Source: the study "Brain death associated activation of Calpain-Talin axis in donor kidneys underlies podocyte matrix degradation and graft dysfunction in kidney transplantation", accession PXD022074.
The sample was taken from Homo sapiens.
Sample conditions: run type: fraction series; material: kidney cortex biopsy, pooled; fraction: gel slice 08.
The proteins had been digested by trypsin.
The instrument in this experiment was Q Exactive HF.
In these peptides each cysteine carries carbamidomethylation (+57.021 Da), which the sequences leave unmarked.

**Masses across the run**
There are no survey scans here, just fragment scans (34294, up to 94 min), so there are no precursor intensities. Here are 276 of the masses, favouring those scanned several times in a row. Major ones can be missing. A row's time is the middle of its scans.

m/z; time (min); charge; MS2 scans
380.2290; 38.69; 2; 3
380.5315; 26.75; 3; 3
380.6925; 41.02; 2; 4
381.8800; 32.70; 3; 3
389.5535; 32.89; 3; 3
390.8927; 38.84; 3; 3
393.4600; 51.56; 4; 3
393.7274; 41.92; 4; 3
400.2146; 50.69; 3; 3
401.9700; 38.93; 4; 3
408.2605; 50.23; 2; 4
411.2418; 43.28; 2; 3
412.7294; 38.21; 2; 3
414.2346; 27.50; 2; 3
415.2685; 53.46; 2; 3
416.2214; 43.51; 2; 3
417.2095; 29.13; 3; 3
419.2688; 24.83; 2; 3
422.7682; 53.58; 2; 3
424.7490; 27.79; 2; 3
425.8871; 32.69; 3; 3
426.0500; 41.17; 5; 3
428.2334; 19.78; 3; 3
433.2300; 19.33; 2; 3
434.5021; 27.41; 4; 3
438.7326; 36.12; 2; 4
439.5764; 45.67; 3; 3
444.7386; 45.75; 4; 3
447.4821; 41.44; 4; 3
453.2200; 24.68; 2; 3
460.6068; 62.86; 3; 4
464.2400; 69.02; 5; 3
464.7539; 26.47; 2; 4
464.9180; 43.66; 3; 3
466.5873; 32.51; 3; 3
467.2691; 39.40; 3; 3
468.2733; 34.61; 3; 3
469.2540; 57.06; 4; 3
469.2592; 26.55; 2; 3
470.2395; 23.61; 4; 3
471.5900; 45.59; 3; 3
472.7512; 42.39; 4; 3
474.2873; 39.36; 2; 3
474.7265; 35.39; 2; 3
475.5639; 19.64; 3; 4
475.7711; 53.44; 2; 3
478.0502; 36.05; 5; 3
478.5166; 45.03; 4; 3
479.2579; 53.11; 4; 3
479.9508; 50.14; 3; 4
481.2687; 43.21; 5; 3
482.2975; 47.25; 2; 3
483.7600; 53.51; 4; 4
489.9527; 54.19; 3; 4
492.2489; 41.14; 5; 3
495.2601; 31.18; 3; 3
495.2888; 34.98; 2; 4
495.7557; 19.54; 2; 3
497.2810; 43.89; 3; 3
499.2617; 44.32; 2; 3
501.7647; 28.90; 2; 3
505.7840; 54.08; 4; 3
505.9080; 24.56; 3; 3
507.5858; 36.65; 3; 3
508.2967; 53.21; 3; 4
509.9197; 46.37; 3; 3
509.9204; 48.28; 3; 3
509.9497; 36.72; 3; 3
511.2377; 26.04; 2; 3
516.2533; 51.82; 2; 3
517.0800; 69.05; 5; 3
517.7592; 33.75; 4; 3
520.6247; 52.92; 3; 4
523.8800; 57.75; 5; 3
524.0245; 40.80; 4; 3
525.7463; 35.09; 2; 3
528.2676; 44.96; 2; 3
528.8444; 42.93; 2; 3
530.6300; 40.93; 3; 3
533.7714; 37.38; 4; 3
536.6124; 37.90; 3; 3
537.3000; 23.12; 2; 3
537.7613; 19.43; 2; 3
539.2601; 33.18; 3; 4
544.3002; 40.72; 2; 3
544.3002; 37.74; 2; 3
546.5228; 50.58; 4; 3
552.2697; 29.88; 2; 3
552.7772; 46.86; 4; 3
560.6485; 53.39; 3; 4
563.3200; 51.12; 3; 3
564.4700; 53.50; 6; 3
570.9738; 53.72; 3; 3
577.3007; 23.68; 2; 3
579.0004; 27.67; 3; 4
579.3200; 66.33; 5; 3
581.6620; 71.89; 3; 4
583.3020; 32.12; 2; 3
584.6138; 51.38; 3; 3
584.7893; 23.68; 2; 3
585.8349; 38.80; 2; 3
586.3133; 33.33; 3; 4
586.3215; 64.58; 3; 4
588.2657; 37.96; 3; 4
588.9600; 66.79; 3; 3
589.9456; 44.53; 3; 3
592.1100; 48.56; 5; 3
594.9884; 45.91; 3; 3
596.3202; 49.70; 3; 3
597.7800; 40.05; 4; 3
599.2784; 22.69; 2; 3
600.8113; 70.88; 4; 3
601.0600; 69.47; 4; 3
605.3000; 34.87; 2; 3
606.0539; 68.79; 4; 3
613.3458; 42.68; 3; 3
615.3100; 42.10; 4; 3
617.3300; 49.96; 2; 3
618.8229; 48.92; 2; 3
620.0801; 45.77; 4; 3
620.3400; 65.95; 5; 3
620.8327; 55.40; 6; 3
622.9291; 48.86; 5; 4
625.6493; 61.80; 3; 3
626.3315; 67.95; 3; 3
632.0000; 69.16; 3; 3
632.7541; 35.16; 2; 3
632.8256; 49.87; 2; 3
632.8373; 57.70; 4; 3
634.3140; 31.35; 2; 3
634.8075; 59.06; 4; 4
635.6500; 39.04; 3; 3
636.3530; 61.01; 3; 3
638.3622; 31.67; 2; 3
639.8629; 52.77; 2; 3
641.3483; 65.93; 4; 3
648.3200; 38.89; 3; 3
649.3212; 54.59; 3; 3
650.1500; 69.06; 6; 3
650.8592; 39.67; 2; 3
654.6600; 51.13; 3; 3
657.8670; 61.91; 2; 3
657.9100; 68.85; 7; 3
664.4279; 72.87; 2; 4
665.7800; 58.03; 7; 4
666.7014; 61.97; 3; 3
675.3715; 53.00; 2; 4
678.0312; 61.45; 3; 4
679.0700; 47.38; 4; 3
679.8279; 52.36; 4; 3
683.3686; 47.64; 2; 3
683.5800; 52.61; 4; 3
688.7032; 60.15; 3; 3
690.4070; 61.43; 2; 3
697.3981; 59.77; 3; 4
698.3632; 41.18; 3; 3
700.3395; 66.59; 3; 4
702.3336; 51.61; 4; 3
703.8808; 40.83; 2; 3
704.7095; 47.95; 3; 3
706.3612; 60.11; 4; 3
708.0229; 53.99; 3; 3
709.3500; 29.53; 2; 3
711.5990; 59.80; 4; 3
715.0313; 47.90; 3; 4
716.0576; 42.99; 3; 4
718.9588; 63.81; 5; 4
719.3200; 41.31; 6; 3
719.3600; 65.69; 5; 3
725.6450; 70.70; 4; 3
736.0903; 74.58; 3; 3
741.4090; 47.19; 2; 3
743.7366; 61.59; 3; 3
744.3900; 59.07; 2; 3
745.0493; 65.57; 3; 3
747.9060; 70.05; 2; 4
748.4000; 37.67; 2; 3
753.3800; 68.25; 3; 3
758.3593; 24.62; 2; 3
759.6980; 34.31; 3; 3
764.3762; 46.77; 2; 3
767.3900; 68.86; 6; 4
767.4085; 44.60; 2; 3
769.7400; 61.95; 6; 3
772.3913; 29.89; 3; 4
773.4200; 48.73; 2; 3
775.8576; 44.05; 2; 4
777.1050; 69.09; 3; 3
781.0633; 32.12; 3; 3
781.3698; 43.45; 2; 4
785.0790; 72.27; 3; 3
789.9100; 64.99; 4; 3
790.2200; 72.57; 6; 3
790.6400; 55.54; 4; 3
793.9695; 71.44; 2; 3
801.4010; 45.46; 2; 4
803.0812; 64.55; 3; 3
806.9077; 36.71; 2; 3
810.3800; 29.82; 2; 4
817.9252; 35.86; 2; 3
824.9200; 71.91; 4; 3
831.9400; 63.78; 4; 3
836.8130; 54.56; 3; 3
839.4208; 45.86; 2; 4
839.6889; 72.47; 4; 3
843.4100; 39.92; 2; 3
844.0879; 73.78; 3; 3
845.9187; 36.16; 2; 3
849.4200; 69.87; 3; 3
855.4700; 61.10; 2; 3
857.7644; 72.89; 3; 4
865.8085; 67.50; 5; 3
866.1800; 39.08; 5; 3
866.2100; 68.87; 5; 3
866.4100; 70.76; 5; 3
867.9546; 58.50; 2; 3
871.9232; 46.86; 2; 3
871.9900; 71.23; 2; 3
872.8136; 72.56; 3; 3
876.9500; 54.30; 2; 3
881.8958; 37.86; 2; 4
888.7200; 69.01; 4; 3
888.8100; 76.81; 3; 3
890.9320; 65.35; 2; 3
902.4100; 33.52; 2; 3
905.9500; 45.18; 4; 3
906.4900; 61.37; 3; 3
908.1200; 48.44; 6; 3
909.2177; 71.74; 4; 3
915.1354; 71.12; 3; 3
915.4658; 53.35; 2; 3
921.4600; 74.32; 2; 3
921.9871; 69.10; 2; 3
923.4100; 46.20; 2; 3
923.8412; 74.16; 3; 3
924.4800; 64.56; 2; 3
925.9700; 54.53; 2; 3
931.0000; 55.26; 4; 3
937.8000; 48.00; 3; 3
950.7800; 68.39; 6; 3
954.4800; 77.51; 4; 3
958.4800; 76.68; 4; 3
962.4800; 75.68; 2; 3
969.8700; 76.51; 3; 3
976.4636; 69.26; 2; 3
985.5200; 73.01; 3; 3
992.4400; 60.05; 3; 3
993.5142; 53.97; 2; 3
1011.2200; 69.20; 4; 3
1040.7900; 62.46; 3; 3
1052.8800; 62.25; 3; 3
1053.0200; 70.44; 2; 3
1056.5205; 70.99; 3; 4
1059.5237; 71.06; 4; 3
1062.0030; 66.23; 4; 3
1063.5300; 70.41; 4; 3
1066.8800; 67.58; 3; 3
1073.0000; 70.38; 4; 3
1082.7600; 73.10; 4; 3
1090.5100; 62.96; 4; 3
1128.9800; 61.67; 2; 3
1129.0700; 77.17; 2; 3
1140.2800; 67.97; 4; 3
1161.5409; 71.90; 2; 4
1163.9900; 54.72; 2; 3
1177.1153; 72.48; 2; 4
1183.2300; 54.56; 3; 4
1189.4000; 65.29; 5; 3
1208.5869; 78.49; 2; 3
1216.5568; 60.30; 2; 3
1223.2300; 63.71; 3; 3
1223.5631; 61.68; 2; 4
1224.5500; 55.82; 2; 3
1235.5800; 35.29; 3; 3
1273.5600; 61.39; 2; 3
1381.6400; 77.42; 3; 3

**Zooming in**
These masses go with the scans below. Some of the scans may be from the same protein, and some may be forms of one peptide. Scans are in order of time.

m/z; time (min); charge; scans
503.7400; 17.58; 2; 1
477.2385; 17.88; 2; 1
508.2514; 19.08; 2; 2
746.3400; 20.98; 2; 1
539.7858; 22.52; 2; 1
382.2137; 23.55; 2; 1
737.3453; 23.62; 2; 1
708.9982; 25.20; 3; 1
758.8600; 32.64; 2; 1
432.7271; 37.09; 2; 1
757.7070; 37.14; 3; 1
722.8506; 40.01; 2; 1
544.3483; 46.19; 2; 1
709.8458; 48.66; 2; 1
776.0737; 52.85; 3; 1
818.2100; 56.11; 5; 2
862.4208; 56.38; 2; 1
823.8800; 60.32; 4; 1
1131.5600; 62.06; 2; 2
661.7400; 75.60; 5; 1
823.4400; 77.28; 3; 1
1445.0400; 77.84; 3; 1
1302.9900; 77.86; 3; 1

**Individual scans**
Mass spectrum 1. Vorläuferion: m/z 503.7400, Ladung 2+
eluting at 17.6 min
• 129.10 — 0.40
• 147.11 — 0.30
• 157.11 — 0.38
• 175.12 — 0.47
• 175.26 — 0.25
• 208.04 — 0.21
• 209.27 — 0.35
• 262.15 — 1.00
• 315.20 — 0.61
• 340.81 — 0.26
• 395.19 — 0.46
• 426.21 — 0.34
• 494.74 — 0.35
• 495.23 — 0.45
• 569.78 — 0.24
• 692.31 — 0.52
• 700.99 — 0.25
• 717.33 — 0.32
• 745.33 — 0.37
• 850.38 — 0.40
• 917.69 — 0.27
Explained peaks: 175.12 = y1 +R, 262.15 = y2 +S, 850.38 = y7, 745.33 = b6, 157.11 = y1-H2O, 717.33 = a6, 494.74 = p-H2O(2+), 495.23 = p-NH3(2+)
Putative peptide: RPTCTESR (75%)

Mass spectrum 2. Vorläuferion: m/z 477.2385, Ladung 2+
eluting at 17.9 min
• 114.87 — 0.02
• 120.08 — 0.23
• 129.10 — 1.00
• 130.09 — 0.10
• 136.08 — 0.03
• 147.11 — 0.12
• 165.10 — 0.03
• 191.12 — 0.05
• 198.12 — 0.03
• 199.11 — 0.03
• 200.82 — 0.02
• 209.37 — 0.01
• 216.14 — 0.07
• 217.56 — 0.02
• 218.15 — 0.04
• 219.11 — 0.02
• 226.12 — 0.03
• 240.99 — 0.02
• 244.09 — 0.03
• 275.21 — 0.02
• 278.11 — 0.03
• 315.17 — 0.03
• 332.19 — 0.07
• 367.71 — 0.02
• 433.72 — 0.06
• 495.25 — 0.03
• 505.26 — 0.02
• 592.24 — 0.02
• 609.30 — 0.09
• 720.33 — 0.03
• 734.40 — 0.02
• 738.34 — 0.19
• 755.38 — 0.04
Explained peaks: 147.11 = y1 +K, 218.15 = y2 +A, 332.19 = y3 +N, 495.25 = y4 +Y, 609.30 = y5 +N, 738.34 = y6 +E, 433.72 = y7(2+) +K, 216.14 = b2 +SK, 129.10 = y1-H2O, 130.09 = y1-NH3, 315.17 = y3-NH3, 720.33 = y6-H2O, 198.12 = b2-H2O, 199.11 = b2-NH3, 136.08 = imm. Y
Putative peptide: SKENYNAK (99%)

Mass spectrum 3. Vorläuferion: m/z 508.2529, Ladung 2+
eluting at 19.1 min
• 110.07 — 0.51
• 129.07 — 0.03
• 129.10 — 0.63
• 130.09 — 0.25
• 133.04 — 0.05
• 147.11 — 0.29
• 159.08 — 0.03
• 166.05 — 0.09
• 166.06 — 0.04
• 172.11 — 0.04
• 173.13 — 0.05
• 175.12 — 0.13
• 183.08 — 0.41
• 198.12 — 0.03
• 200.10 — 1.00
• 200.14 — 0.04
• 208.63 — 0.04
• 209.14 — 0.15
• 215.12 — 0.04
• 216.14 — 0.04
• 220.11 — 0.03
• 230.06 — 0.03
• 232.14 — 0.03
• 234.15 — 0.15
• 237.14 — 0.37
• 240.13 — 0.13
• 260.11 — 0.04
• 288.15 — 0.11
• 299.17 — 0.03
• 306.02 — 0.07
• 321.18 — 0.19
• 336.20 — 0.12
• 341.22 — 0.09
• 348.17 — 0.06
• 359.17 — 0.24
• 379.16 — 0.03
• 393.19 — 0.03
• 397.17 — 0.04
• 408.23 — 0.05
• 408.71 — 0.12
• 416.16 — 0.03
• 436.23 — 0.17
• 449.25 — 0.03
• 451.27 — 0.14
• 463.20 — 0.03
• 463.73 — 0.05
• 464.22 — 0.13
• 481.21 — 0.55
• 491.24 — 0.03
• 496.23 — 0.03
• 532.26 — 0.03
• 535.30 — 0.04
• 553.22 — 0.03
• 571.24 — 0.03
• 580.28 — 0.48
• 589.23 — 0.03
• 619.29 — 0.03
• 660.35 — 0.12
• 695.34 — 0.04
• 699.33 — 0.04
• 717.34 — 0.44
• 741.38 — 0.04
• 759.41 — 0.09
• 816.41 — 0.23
Explained peaks: 147.11 = y1 +K, 234.15 = y2 +S, 321.18 = y3 +S, 481.21 = y4 +C, 580.28 = y5 +V, 717.34 = y6 +H, 359.17 = y6(2+), 816.41 = y7 +V, 408.71 = y7(2+), 200.10 = b2 +AQ, 299.17 = b3 +V, 436.23 = b4 +H, 535.30 = b5 +V, 348.17 = b6(2+) +C, 129.10 = y1-H2O, 130.09 = y1-NH3, 216.14 = y2-H2O, 463.20 = y4-H2O, 699.33 = y6-H2O, 463.73 = y8-H2O(2+), 464.22 = y8-NH3(2+), 183.08 = b2-NH3, 172.11 = a2, 408.23 = a4, 209.14 = int. VH-CO, 237.14 = int. VH, 260.11 = int. VC, 336.20 = int. VHV, 397.17 = int. HVC, 496.23 = int. VHVC, 110.07 = imm. H, 133.04 = imm. C(cam)
Putative peptide: AQVHVCSSK (99%)

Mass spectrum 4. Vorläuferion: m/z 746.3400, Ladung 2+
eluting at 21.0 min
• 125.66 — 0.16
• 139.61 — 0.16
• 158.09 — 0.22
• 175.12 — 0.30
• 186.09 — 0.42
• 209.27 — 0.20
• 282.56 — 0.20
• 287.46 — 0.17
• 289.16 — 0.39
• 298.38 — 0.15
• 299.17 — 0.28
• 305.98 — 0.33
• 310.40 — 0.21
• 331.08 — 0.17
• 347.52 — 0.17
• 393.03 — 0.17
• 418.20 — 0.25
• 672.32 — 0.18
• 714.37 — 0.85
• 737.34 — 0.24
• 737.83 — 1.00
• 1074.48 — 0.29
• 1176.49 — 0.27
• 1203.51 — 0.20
Explained peaks: 175.12 = y1 +R, 289.16 = y2 +N, 418.20 = y3 +E, 186.09 = b2 +NA, 299.17 = b3 +L, 1074.48 = b10, 1203.51 = b11 +E, 672.32 = y5-NH3, 1176.49 = y10-NH3, 158.09 = a2, 737.34 = p-H2O(2+), 737.83 = p-NH3(2+)
Putative peptide: NALSSENSRDENR (90%)

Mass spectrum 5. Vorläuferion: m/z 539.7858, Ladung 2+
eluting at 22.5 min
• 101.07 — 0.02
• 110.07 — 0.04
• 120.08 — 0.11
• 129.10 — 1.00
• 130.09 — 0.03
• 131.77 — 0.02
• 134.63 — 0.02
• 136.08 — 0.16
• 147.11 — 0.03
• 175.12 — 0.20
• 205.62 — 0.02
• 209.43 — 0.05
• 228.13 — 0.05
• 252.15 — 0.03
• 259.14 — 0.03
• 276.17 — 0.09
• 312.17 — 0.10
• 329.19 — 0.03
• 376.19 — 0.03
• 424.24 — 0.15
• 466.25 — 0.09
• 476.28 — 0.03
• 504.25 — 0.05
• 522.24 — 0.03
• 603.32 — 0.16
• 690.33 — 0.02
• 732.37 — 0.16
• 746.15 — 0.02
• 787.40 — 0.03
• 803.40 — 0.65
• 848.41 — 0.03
Explained peaks: 175.12 = y1 +R, 376.19 = y3 +SN, 504.25 = y4 +Q, 603.32 = y5 +V, 732.37 = y6 +E, 803.40 = y7 +A, 466.25 = y8(2+) +K, 276.17 = b2 +FK, 329.19 = b3-H2O, 228.13 = int. VQ, 101.07 = imm. Q, 120.08 = imm. F
Putative peptide: FKAEVQSNR (99%)

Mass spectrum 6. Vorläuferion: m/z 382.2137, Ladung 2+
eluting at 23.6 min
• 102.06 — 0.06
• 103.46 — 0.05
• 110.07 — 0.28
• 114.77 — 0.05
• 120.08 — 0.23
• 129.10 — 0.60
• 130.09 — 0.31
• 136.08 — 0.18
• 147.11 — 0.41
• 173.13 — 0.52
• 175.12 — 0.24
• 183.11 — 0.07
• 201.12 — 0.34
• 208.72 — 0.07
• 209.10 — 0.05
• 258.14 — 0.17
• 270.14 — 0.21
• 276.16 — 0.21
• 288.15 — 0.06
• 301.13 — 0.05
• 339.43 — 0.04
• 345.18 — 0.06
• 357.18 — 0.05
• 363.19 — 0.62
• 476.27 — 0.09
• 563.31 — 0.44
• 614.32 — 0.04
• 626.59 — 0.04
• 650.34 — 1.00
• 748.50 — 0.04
Explained peaks: 147.11 = y1 +K, 276.16 = y2 +E, 363.19 = y3 +S, 476.27 = y4 +I, 563.31 = y5 +S, 650.34 = y6 +S, 201.12 = b2 +LS, 288.15 = b3 +S, 129.10 = y1-H2O, 130.09 = y1-NH3, 258.14 = y2-H2O, 345.18 = y3-H2O, 183.11 = b2-H2O, 270.14 = b3-H2O, 173.13 = a2, 102.06 = imm. E
Putative peptide: LSSISEK (98%)

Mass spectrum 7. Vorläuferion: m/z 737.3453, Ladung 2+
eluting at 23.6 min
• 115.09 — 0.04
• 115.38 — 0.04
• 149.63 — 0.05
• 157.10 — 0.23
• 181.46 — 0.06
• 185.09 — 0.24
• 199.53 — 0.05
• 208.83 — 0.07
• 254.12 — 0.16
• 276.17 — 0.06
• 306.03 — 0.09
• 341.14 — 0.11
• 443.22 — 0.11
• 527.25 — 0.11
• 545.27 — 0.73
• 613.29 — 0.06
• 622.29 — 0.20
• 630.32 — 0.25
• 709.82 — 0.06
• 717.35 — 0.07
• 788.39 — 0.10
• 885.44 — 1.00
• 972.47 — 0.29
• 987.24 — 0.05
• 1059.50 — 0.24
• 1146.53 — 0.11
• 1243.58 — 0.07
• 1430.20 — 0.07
Explained peaks: 276.17 = y2 +TR, 630.32 = y5 +PQE, 717.35 = y6 +S, 788.39 = y7 +A, 885.44 = y8 +P, 443.22 = y8(2+), 972.47 = y9 +S, 1059.50 = y10 +S, 1146.53 = y11 +S, 1243.58 = y12 +P, 622.29 = y12(2+), 613.29 = y5-NH3, 157.10 = int. PS-CO, 185.09 = int. PS
Putative peptide: ETPSSSPASPQETR (99%)

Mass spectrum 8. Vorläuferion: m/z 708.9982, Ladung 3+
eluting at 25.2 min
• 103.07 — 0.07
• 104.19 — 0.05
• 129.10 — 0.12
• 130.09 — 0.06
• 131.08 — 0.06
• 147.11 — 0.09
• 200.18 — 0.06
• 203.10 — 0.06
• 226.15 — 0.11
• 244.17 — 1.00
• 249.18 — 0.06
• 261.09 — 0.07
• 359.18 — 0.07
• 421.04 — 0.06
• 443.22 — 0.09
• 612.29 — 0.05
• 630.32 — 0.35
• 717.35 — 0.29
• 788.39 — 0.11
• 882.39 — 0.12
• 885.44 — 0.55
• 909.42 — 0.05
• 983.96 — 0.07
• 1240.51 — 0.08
Compared with scan 7, this peptide measures about 651.30 Da heavier. Shared peaks include scan 7's y5, y6, y7, y8 and y8(2+).
Explained peaks: 630.32 = y5, 717.35 = y6 +S, 359.18 = y6(2+), 788.39 = y7 +A, 885.44 = y8 +P, 443.22 = y8(2+), 983.96 = y18(2+), 882.39 = b8, 131.08 = a2
Putative peptide: ASSSYRETPSSSPASPQETR (90%)

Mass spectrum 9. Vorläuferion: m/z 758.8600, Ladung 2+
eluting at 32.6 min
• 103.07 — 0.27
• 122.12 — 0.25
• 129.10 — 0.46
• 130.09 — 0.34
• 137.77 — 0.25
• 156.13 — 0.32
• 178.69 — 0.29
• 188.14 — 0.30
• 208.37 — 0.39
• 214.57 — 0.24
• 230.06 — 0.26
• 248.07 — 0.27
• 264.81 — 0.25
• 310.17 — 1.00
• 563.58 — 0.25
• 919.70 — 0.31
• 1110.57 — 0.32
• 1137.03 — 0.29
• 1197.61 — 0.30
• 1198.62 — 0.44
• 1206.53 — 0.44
Explained peaks: 310.17 = y2 +YK, 1110.57 = y9, 1197.61 = y10 +S, 248.07 = b2 +CS, 1206.53 = b11, 129.10 = y1-H2O, 130.09 = y1-NH3, 230.06 = b2-H2O, 1198.62 = y10 iso1
Putative peptide: CSASTTDLRVDYK at M+1 (90%)

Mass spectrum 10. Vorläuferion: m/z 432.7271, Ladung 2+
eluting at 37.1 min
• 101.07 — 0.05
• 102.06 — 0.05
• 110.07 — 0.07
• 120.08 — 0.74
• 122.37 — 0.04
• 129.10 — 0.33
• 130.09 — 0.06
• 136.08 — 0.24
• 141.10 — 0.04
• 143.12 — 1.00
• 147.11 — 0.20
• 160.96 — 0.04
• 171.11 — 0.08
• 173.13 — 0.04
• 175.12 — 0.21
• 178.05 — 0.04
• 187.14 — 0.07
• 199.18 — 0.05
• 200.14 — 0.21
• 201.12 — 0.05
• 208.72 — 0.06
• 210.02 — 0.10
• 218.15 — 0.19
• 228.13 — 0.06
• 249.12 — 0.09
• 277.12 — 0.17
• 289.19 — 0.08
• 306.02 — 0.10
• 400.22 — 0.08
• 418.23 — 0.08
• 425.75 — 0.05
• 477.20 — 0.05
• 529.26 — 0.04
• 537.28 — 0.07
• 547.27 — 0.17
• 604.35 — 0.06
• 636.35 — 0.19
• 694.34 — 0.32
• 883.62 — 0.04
Explained peaks: 147.11 = y1 +K, 218.15 = y2 +A, 289.19 = y3 +A, 418.23 = y4 +E, 547.27 = y5 +E, 694.34 = y6 +F, 171.11 = b2 +GL, 129.10 = y1-H2O, 130.09 = y1-NH3, 200.14 = y2-H2O, 201.12 = y2-NH3, 400.22 = y4-H2O, 529.26 = y5-H2O, 143.12 = a2, 249.12 = int. FE-CO, 277.12 = int. FE, 477.20 = int. FEEA, 102.06 = imm. E, 120.08 = imm. F
Putative peptide: GLFEEAAK (99%)

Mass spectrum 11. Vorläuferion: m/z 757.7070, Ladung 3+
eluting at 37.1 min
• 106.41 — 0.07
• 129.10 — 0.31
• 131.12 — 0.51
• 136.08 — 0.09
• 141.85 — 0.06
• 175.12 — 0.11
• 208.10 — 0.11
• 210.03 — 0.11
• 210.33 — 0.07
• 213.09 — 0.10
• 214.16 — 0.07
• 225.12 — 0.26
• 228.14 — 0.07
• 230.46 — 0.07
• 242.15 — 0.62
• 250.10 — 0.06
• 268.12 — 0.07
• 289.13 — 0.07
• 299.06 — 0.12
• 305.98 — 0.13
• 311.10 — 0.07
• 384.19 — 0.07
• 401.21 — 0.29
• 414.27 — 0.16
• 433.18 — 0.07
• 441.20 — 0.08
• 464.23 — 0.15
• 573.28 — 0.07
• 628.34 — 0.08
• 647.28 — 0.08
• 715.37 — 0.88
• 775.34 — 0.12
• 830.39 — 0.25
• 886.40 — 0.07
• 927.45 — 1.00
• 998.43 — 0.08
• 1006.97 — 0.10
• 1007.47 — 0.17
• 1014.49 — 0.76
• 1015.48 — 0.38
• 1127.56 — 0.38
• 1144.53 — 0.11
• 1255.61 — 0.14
Explained peaks: 175.12 = y1 +R, 401.21 = y3 +PE, 628.34 = y6 +GGL, 715.37 = y7 +S, 830.39 = y8 +D, 927.45 = y9 +P, 464.23 = y9(2+), 1014.49 = y10 +S, 1127.56 = y11 +I, 1255.61 = y12 +Q, 1015.48 = y19(2+), 242.15 = b2 +IQ, 1144.53 = b10, 384.19 = y3-NH3, 1006.97 = y19-NH3(2+), 225.12 = b2-NH3, 214.16 = a2, 213.09 = int. PD, 289.13 = int. CK, 433.18 = int. SGCK, 1007.47 = y19-NH3(2+) iso1
Putative peptide: IQQDSGCKVQISPDSGGLPER (99%)

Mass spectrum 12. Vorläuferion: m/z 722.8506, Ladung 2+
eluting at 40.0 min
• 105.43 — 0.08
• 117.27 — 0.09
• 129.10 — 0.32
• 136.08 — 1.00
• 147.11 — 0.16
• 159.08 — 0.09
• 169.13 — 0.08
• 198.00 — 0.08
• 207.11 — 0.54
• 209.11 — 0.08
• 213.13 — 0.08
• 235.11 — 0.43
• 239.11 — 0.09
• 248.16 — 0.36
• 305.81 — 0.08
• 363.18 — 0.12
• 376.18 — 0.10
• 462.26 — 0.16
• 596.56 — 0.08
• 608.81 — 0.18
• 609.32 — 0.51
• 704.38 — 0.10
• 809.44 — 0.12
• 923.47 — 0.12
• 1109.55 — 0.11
Explained peaks: 147.11 = y1 +K, 248.16 = y2 +T, 363.18 = y3 +D, 462.26 = y4 +V, 609.32 = y5 +F, 809.44 = y7 +TV, 1109.55 = y10 +GEN, 235.11 = b2 +YA, 129.10 = y1-H2O, 207.11 = a2, 159.08 = int. TG, 136.08 = imm. Y
Putative peptide: YATGENTVFVDTK (99%)

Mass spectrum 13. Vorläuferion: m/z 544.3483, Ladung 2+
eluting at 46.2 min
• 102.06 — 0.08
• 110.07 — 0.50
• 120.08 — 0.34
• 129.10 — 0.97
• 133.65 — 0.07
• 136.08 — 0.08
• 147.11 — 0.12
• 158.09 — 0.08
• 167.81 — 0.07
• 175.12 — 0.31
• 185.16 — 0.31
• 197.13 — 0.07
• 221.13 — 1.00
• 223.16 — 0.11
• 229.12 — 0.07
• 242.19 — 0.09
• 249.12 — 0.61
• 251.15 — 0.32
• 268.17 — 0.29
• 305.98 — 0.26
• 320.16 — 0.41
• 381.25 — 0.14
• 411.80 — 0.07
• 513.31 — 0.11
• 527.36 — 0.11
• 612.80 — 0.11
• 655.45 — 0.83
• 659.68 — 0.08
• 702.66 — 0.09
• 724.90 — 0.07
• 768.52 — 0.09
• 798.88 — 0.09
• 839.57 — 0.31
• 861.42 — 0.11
Explained peaks: 147.11 = y1 +K, 655.45 = y6, 839.57 = y8 +AL, 249.12 = b2 +TF, 320.16 = b3 +A, 129.10 = y1-H2O, 221.13 = a2, 268.17 = int. LPG, 381.25 = int. LPGI, 120.08 = imm. F
Putative peptide: TFALPGIIKK (90%)

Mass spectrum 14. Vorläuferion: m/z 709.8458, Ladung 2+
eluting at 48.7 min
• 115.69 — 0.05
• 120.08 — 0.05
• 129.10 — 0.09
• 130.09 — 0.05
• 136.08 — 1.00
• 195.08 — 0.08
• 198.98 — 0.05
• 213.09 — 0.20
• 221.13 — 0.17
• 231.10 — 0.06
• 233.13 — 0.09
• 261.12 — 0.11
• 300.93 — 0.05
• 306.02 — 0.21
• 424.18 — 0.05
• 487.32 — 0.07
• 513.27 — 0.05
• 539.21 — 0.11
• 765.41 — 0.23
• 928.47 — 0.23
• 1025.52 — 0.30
Explained peaks: 487.32 = y4, 765.41 = y6 +YD, 928.47 = y7 +Y, 1025.52 = y8 +P, 513.27 = y8(2+), 231.10 = b2 +ET, 129.10 = y1-H2O, 130.09 = y1-NH3, 213.09 = b2-H2O, 233.13 = int. YP-CO, 261.12 = int. YP, 539.21 = int. PYYD, 136.08 = imm. Y
Putative peptide: ETYPYYDLQVK (99%)

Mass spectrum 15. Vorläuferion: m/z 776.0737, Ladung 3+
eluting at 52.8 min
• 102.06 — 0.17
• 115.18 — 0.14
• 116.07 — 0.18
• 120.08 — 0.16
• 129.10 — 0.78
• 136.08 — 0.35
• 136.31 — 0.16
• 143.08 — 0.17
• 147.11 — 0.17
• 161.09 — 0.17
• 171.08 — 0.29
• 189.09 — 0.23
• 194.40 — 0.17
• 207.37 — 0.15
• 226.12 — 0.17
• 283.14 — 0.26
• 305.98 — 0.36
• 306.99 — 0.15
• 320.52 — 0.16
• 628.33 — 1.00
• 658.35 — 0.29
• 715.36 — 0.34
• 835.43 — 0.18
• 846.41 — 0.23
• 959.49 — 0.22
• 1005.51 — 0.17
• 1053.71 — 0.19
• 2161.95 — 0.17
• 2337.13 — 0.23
Explained peaks: 147.11 = y1 +K, 628.33 = y6, 715.36 = y7 +S, 846.41 = y8 +M, 959.49 = y9 +L, 658.35 = y12(2+) +KLD, 189.09 = b2 +ST, 129.10 = y1-H2O, 171.08 = b2-H2O, 161.09 = a2, 283.14 = int. GPQ, 102.06 = imm. E
Putative peptide: STEGPQGAVAIKLDLMSPPESAK (90%)

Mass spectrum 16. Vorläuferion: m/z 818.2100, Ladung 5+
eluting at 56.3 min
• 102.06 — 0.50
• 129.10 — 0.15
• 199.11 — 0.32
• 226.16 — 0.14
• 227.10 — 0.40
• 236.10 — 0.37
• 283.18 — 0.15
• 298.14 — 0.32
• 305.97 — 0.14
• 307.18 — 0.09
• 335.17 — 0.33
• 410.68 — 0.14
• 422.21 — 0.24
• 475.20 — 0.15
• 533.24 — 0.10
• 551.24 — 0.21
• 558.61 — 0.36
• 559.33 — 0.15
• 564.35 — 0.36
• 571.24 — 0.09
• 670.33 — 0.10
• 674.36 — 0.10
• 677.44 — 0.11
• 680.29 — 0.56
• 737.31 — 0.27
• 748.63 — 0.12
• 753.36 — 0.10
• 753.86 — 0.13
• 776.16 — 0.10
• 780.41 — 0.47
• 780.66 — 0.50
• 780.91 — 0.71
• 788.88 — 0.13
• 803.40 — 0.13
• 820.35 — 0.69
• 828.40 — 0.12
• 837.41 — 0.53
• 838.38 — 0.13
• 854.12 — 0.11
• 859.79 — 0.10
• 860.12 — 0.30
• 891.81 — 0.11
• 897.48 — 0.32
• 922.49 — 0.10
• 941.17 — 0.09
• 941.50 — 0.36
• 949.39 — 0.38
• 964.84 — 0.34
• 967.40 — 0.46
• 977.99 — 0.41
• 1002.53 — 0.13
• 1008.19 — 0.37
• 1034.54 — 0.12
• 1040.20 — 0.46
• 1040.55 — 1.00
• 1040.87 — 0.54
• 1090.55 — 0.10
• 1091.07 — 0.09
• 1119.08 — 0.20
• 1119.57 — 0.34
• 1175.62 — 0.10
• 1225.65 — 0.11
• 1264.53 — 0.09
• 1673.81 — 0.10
Explained peaks: 559.33 = y5, 674.36 = y6 +D, 803.40 = y7 +E, 1002.53 = y9 +AK, 753.36 = y14(2+), 788.88 = y15(2+) +A, 1673.81 = y16 +P, 837.41 = y16(2+), 558.61 = y16(3+), 977.99 = y19(2+) +PAL, 1090.55 = y21(2+) +PK, 1119.08 = y22(2+) +G, 1175.62 = y23(2+) +L, 859.79 = y25(3+) +QV, 897.48 = y26(3+) +L, 941.17 = y27(3+) +M, 964.84 = y28(3+) +A, 1040.20 = y30(3+) +PE, 533.24 = b10(2+), 129.10 = y1-H2O, 828.40 = y16-H2O(2+), 298.14 = int. PEA, 102.06 = imm. E, 753.86 = y14(2+) iso1, 941.50 = y27(3+) iso1
Putative peptide: VHVSEEGTEPEAMLQVLGPKPALPAGTEDTAKEDAANRK at M+1 (60%); alternatively VHVSEEGTEPEAMLQ[+0.9840]VLGPKPALPAGTEDTAKEDAANRK (20%)
A deamidated peptide is hard to tell from a heavier isotope of the unmodified one.

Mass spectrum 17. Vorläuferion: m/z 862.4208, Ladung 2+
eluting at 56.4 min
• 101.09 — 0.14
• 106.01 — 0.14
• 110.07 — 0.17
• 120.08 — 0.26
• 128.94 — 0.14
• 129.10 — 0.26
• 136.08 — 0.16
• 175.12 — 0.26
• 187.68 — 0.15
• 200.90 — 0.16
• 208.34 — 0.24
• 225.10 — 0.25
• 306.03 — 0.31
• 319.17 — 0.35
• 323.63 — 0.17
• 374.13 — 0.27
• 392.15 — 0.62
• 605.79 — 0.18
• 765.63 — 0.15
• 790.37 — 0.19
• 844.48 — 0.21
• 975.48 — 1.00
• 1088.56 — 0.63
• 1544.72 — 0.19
Explained peaks: 175.12 = y1 +R, 319.17 = y3 +GS, 790.37 = y7, 975.48 = y9 +GK, 1088.56 = y10 +L, 392.15 = b3 +EFD, 374.13 = b3-H2O, 120.08 = imm. F
Putative peptide: EFDMILGKLENDGSR (90%)

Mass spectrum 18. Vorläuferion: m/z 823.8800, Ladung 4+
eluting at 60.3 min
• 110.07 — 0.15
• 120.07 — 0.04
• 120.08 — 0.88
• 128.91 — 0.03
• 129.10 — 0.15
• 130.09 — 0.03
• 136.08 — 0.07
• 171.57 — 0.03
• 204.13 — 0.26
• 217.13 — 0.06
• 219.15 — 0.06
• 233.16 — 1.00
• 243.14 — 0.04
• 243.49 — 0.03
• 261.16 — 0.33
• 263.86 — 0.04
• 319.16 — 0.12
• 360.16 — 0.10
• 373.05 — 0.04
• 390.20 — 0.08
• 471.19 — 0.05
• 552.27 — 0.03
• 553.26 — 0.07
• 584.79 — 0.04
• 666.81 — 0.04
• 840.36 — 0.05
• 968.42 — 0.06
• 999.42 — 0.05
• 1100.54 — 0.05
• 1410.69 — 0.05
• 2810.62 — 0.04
Explained peaks: none made
Putative peptide: not identified

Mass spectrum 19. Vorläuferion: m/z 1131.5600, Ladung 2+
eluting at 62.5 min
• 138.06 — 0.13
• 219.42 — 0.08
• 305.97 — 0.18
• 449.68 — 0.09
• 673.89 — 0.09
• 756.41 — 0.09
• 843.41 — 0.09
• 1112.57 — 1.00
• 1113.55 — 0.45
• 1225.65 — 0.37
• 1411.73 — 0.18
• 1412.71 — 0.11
Explained peaks: 756.41 = y7, 1112.57 = y11, 1225.65 = y12 +L, 1411.73 = y13 +W
Putative peptide: ADCYVQLWLPTASPSPAQTR at M+1 (60%)

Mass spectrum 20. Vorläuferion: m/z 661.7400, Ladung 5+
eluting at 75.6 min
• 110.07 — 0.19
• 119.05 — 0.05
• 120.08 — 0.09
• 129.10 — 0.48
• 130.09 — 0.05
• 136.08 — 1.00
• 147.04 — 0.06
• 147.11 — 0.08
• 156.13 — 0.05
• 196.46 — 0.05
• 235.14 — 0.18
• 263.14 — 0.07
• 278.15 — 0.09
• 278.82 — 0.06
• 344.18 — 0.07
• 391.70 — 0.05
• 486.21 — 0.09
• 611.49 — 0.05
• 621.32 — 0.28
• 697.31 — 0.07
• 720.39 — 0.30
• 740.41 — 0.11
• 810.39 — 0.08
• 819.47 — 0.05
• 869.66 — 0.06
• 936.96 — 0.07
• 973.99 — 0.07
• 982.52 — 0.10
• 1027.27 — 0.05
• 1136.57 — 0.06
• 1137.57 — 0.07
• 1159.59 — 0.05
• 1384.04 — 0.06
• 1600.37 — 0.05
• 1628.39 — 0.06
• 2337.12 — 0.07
Explained peaks: 147.11 = y1 +K, 278.15 = y2 +M, 621.32 = y5 +TEL, 720.39 = y6 +V, 819.47 = y7 +V, 982.52 = y8 +Y, 486.21 = b4, 697.31 = b6 +PN, 810.39 = b7 +I, 740.41 = b13(2+), 936.96 = b16(2+) +YDD, 129.10 = y1-H2O, 130.09 = y1-NH3, 235.14 = int. VY-CO, 263.14 = int. VY, 344.18 = int. TEL, 110.07 = imm. H, 136.08 = imm. Y
Putative peptide: YGQHPNIITLKDVYDDGKYVYVVTELMK at M+3 (90%)

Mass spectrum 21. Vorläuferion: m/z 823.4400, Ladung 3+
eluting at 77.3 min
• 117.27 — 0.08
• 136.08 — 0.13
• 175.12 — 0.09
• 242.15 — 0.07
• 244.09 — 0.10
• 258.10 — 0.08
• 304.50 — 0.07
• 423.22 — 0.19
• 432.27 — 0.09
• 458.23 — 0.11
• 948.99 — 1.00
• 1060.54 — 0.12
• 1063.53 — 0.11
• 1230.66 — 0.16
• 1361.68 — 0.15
Explained peaks: 175.12 = y1 +R, 1060.54 = y9, 1230.66 = y11 +GI, 1361.68 = y12 +M, 948.99 = y17(2+), 458.23 = b5, 242.15 = int. AGI, 244.09 = int. DAG, 423.22 = int. PPEV
Putative peptide: LTDAGIPPEVIMGIFSNISSIHR at M+1 (90%)

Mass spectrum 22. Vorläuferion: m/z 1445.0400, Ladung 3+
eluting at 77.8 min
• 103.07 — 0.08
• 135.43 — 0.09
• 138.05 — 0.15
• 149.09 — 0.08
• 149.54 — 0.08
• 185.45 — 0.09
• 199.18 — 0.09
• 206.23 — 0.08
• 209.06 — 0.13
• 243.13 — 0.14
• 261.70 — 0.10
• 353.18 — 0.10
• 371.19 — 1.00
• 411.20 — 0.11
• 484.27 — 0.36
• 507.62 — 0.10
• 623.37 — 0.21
Explained peaks: 623.37 = y5, 243.13 = b2 +LE, 371.19 = b3 +Q, 484.27 = b4 +I, 353.18 = b3-H2O, 411.20 = int. PNAQ
Putative peptide: LEQILPNAQLVFSDPSQCDSNTKDFWMNMQAVTVYLK at M+2 (40%); alternatively LEQILPNAQLVFSDPSQCDSN[+0.9840]TKDFWMNMQAVTVYLK at M+1 (5%); alternatively LEQILPNAQLVFSDPSQCDSNTKDFWMN[+0.9840]MQAVTVYLK at M+1 (5%)
A deamidated peptide is hard to tell from a heavier isotope of the unmodified one.

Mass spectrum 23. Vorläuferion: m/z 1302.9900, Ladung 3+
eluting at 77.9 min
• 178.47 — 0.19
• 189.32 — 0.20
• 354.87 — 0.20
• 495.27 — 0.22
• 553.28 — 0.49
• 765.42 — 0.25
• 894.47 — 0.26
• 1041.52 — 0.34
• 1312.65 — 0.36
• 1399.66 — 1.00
Explained peaks: 553.28 = y5, 765.42 = y7 +LV, 894.47 = y8 +E, 1041.52 = y9 +F, 1312.65 = y12 +GVD, 1399.66 = y13 +S
Putative peptide: FDLSEGPSKPTTLAVQFLSEGSTLSGVDFELVGTGYR at M+2 (55%)

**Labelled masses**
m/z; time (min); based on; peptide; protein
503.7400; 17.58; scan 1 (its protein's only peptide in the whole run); RPTCTESR (uncertain); CEP68, if the peptide is right (rests on one peptide)
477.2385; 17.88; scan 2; SKENYNAK; FCHO2
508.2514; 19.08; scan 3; AQVHVCSSK; PLA2G4F
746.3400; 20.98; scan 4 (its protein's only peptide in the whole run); NALSSENSRDENR; OSBPL3 (rests on one peptide)
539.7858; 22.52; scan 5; FKAEVQSNR; STAT5B (or a close relative)
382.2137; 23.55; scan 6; LSSISEK; FCHO2 (or a close relative)
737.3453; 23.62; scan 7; ETPSSSPASPQETR; SORBS1
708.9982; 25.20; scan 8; ASSSYRETPSSSPASPQETR; SORBS1
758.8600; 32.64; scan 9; CSASTTDLRVDYK at M+1; FCHO2
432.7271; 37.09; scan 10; GLFEEAAK; NUP93
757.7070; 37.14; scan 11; IQQDSGCKVQISPDSGGLPER; KHSRP
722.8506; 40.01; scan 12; YATGENTVFVDTK; OSBPL9
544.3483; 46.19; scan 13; TFALPGIIKK; FCHO2
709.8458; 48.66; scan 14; ETYPYYDLQVK; PLA2G4F
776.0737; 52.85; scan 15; STEGPQGAVAIKLDLMSPPESAK; SLC36A2
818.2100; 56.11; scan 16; VHVSEEGTEPEAMLQVLGPKPALPAGTEDTAKEDAANRK at M+1 (uncertain); GSN, if the peptide is right
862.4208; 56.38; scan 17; EFDMILGKLENDGSR; NUP93
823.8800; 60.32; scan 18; unassigned; -
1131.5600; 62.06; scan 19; ADCYVQLWLPTASPSPAQTR at M+1 (uncertain); PLA2G4F, if the peptide is right
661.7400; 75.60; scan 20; YGQHPNIITLKDVYDDGKYVYVVTELMK at M+3; RPS6KA3
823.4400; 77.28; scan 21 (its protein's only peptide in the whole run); LTDAGIPPEVIMGIFSNISSIHR at M+1; FGD3 (rests on one peptide)
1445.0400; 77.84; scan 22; LEQILPNAQLVFSDPSQCDSNTKDFWMNMQAVTVYLK at M+2 (only a guess); FCHO2, if the peptide is right
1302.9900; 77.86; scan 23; FDLSEGPSKPTTLAVQFLSEGSTLSGVDFELVGTGYR at M+2 (uncertain); FCHO2, if the peptide is right

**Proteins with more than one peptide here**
- Scans 2, 6, 9 and 13: 4 peptides of F-BAR domain only protein 2 (FCHO2, Q0JRZ9). These scans cover residues 139-146, 289-298, 679-691 and 738-744 of its 810 residues. 1 of the peptides could also come from a close relative. Scans 22 and 23 may belong here too.
- Scans 3 and 14: 2 peptides of Cytosolic phospholipase A2 zeta (PLA2G4F, Q68DD2). These scans cover residues 39-49 and 422-430 of its 849 residues. Scan 19 may belong here too.
- Scans 7 and 8: 2 peptides of Sorbin and SH3 domain-containing protein 1 (SORBS1, Q9BX66). These scans cover residues 75-94 of its 1292 residues.
- Scans 10 and 17: 2 peptides of Nuclear pore complex protein Nup93 (NUP93, Q8N1F7). These scans cover residues 579-593 and 620-627 of its 819 residues.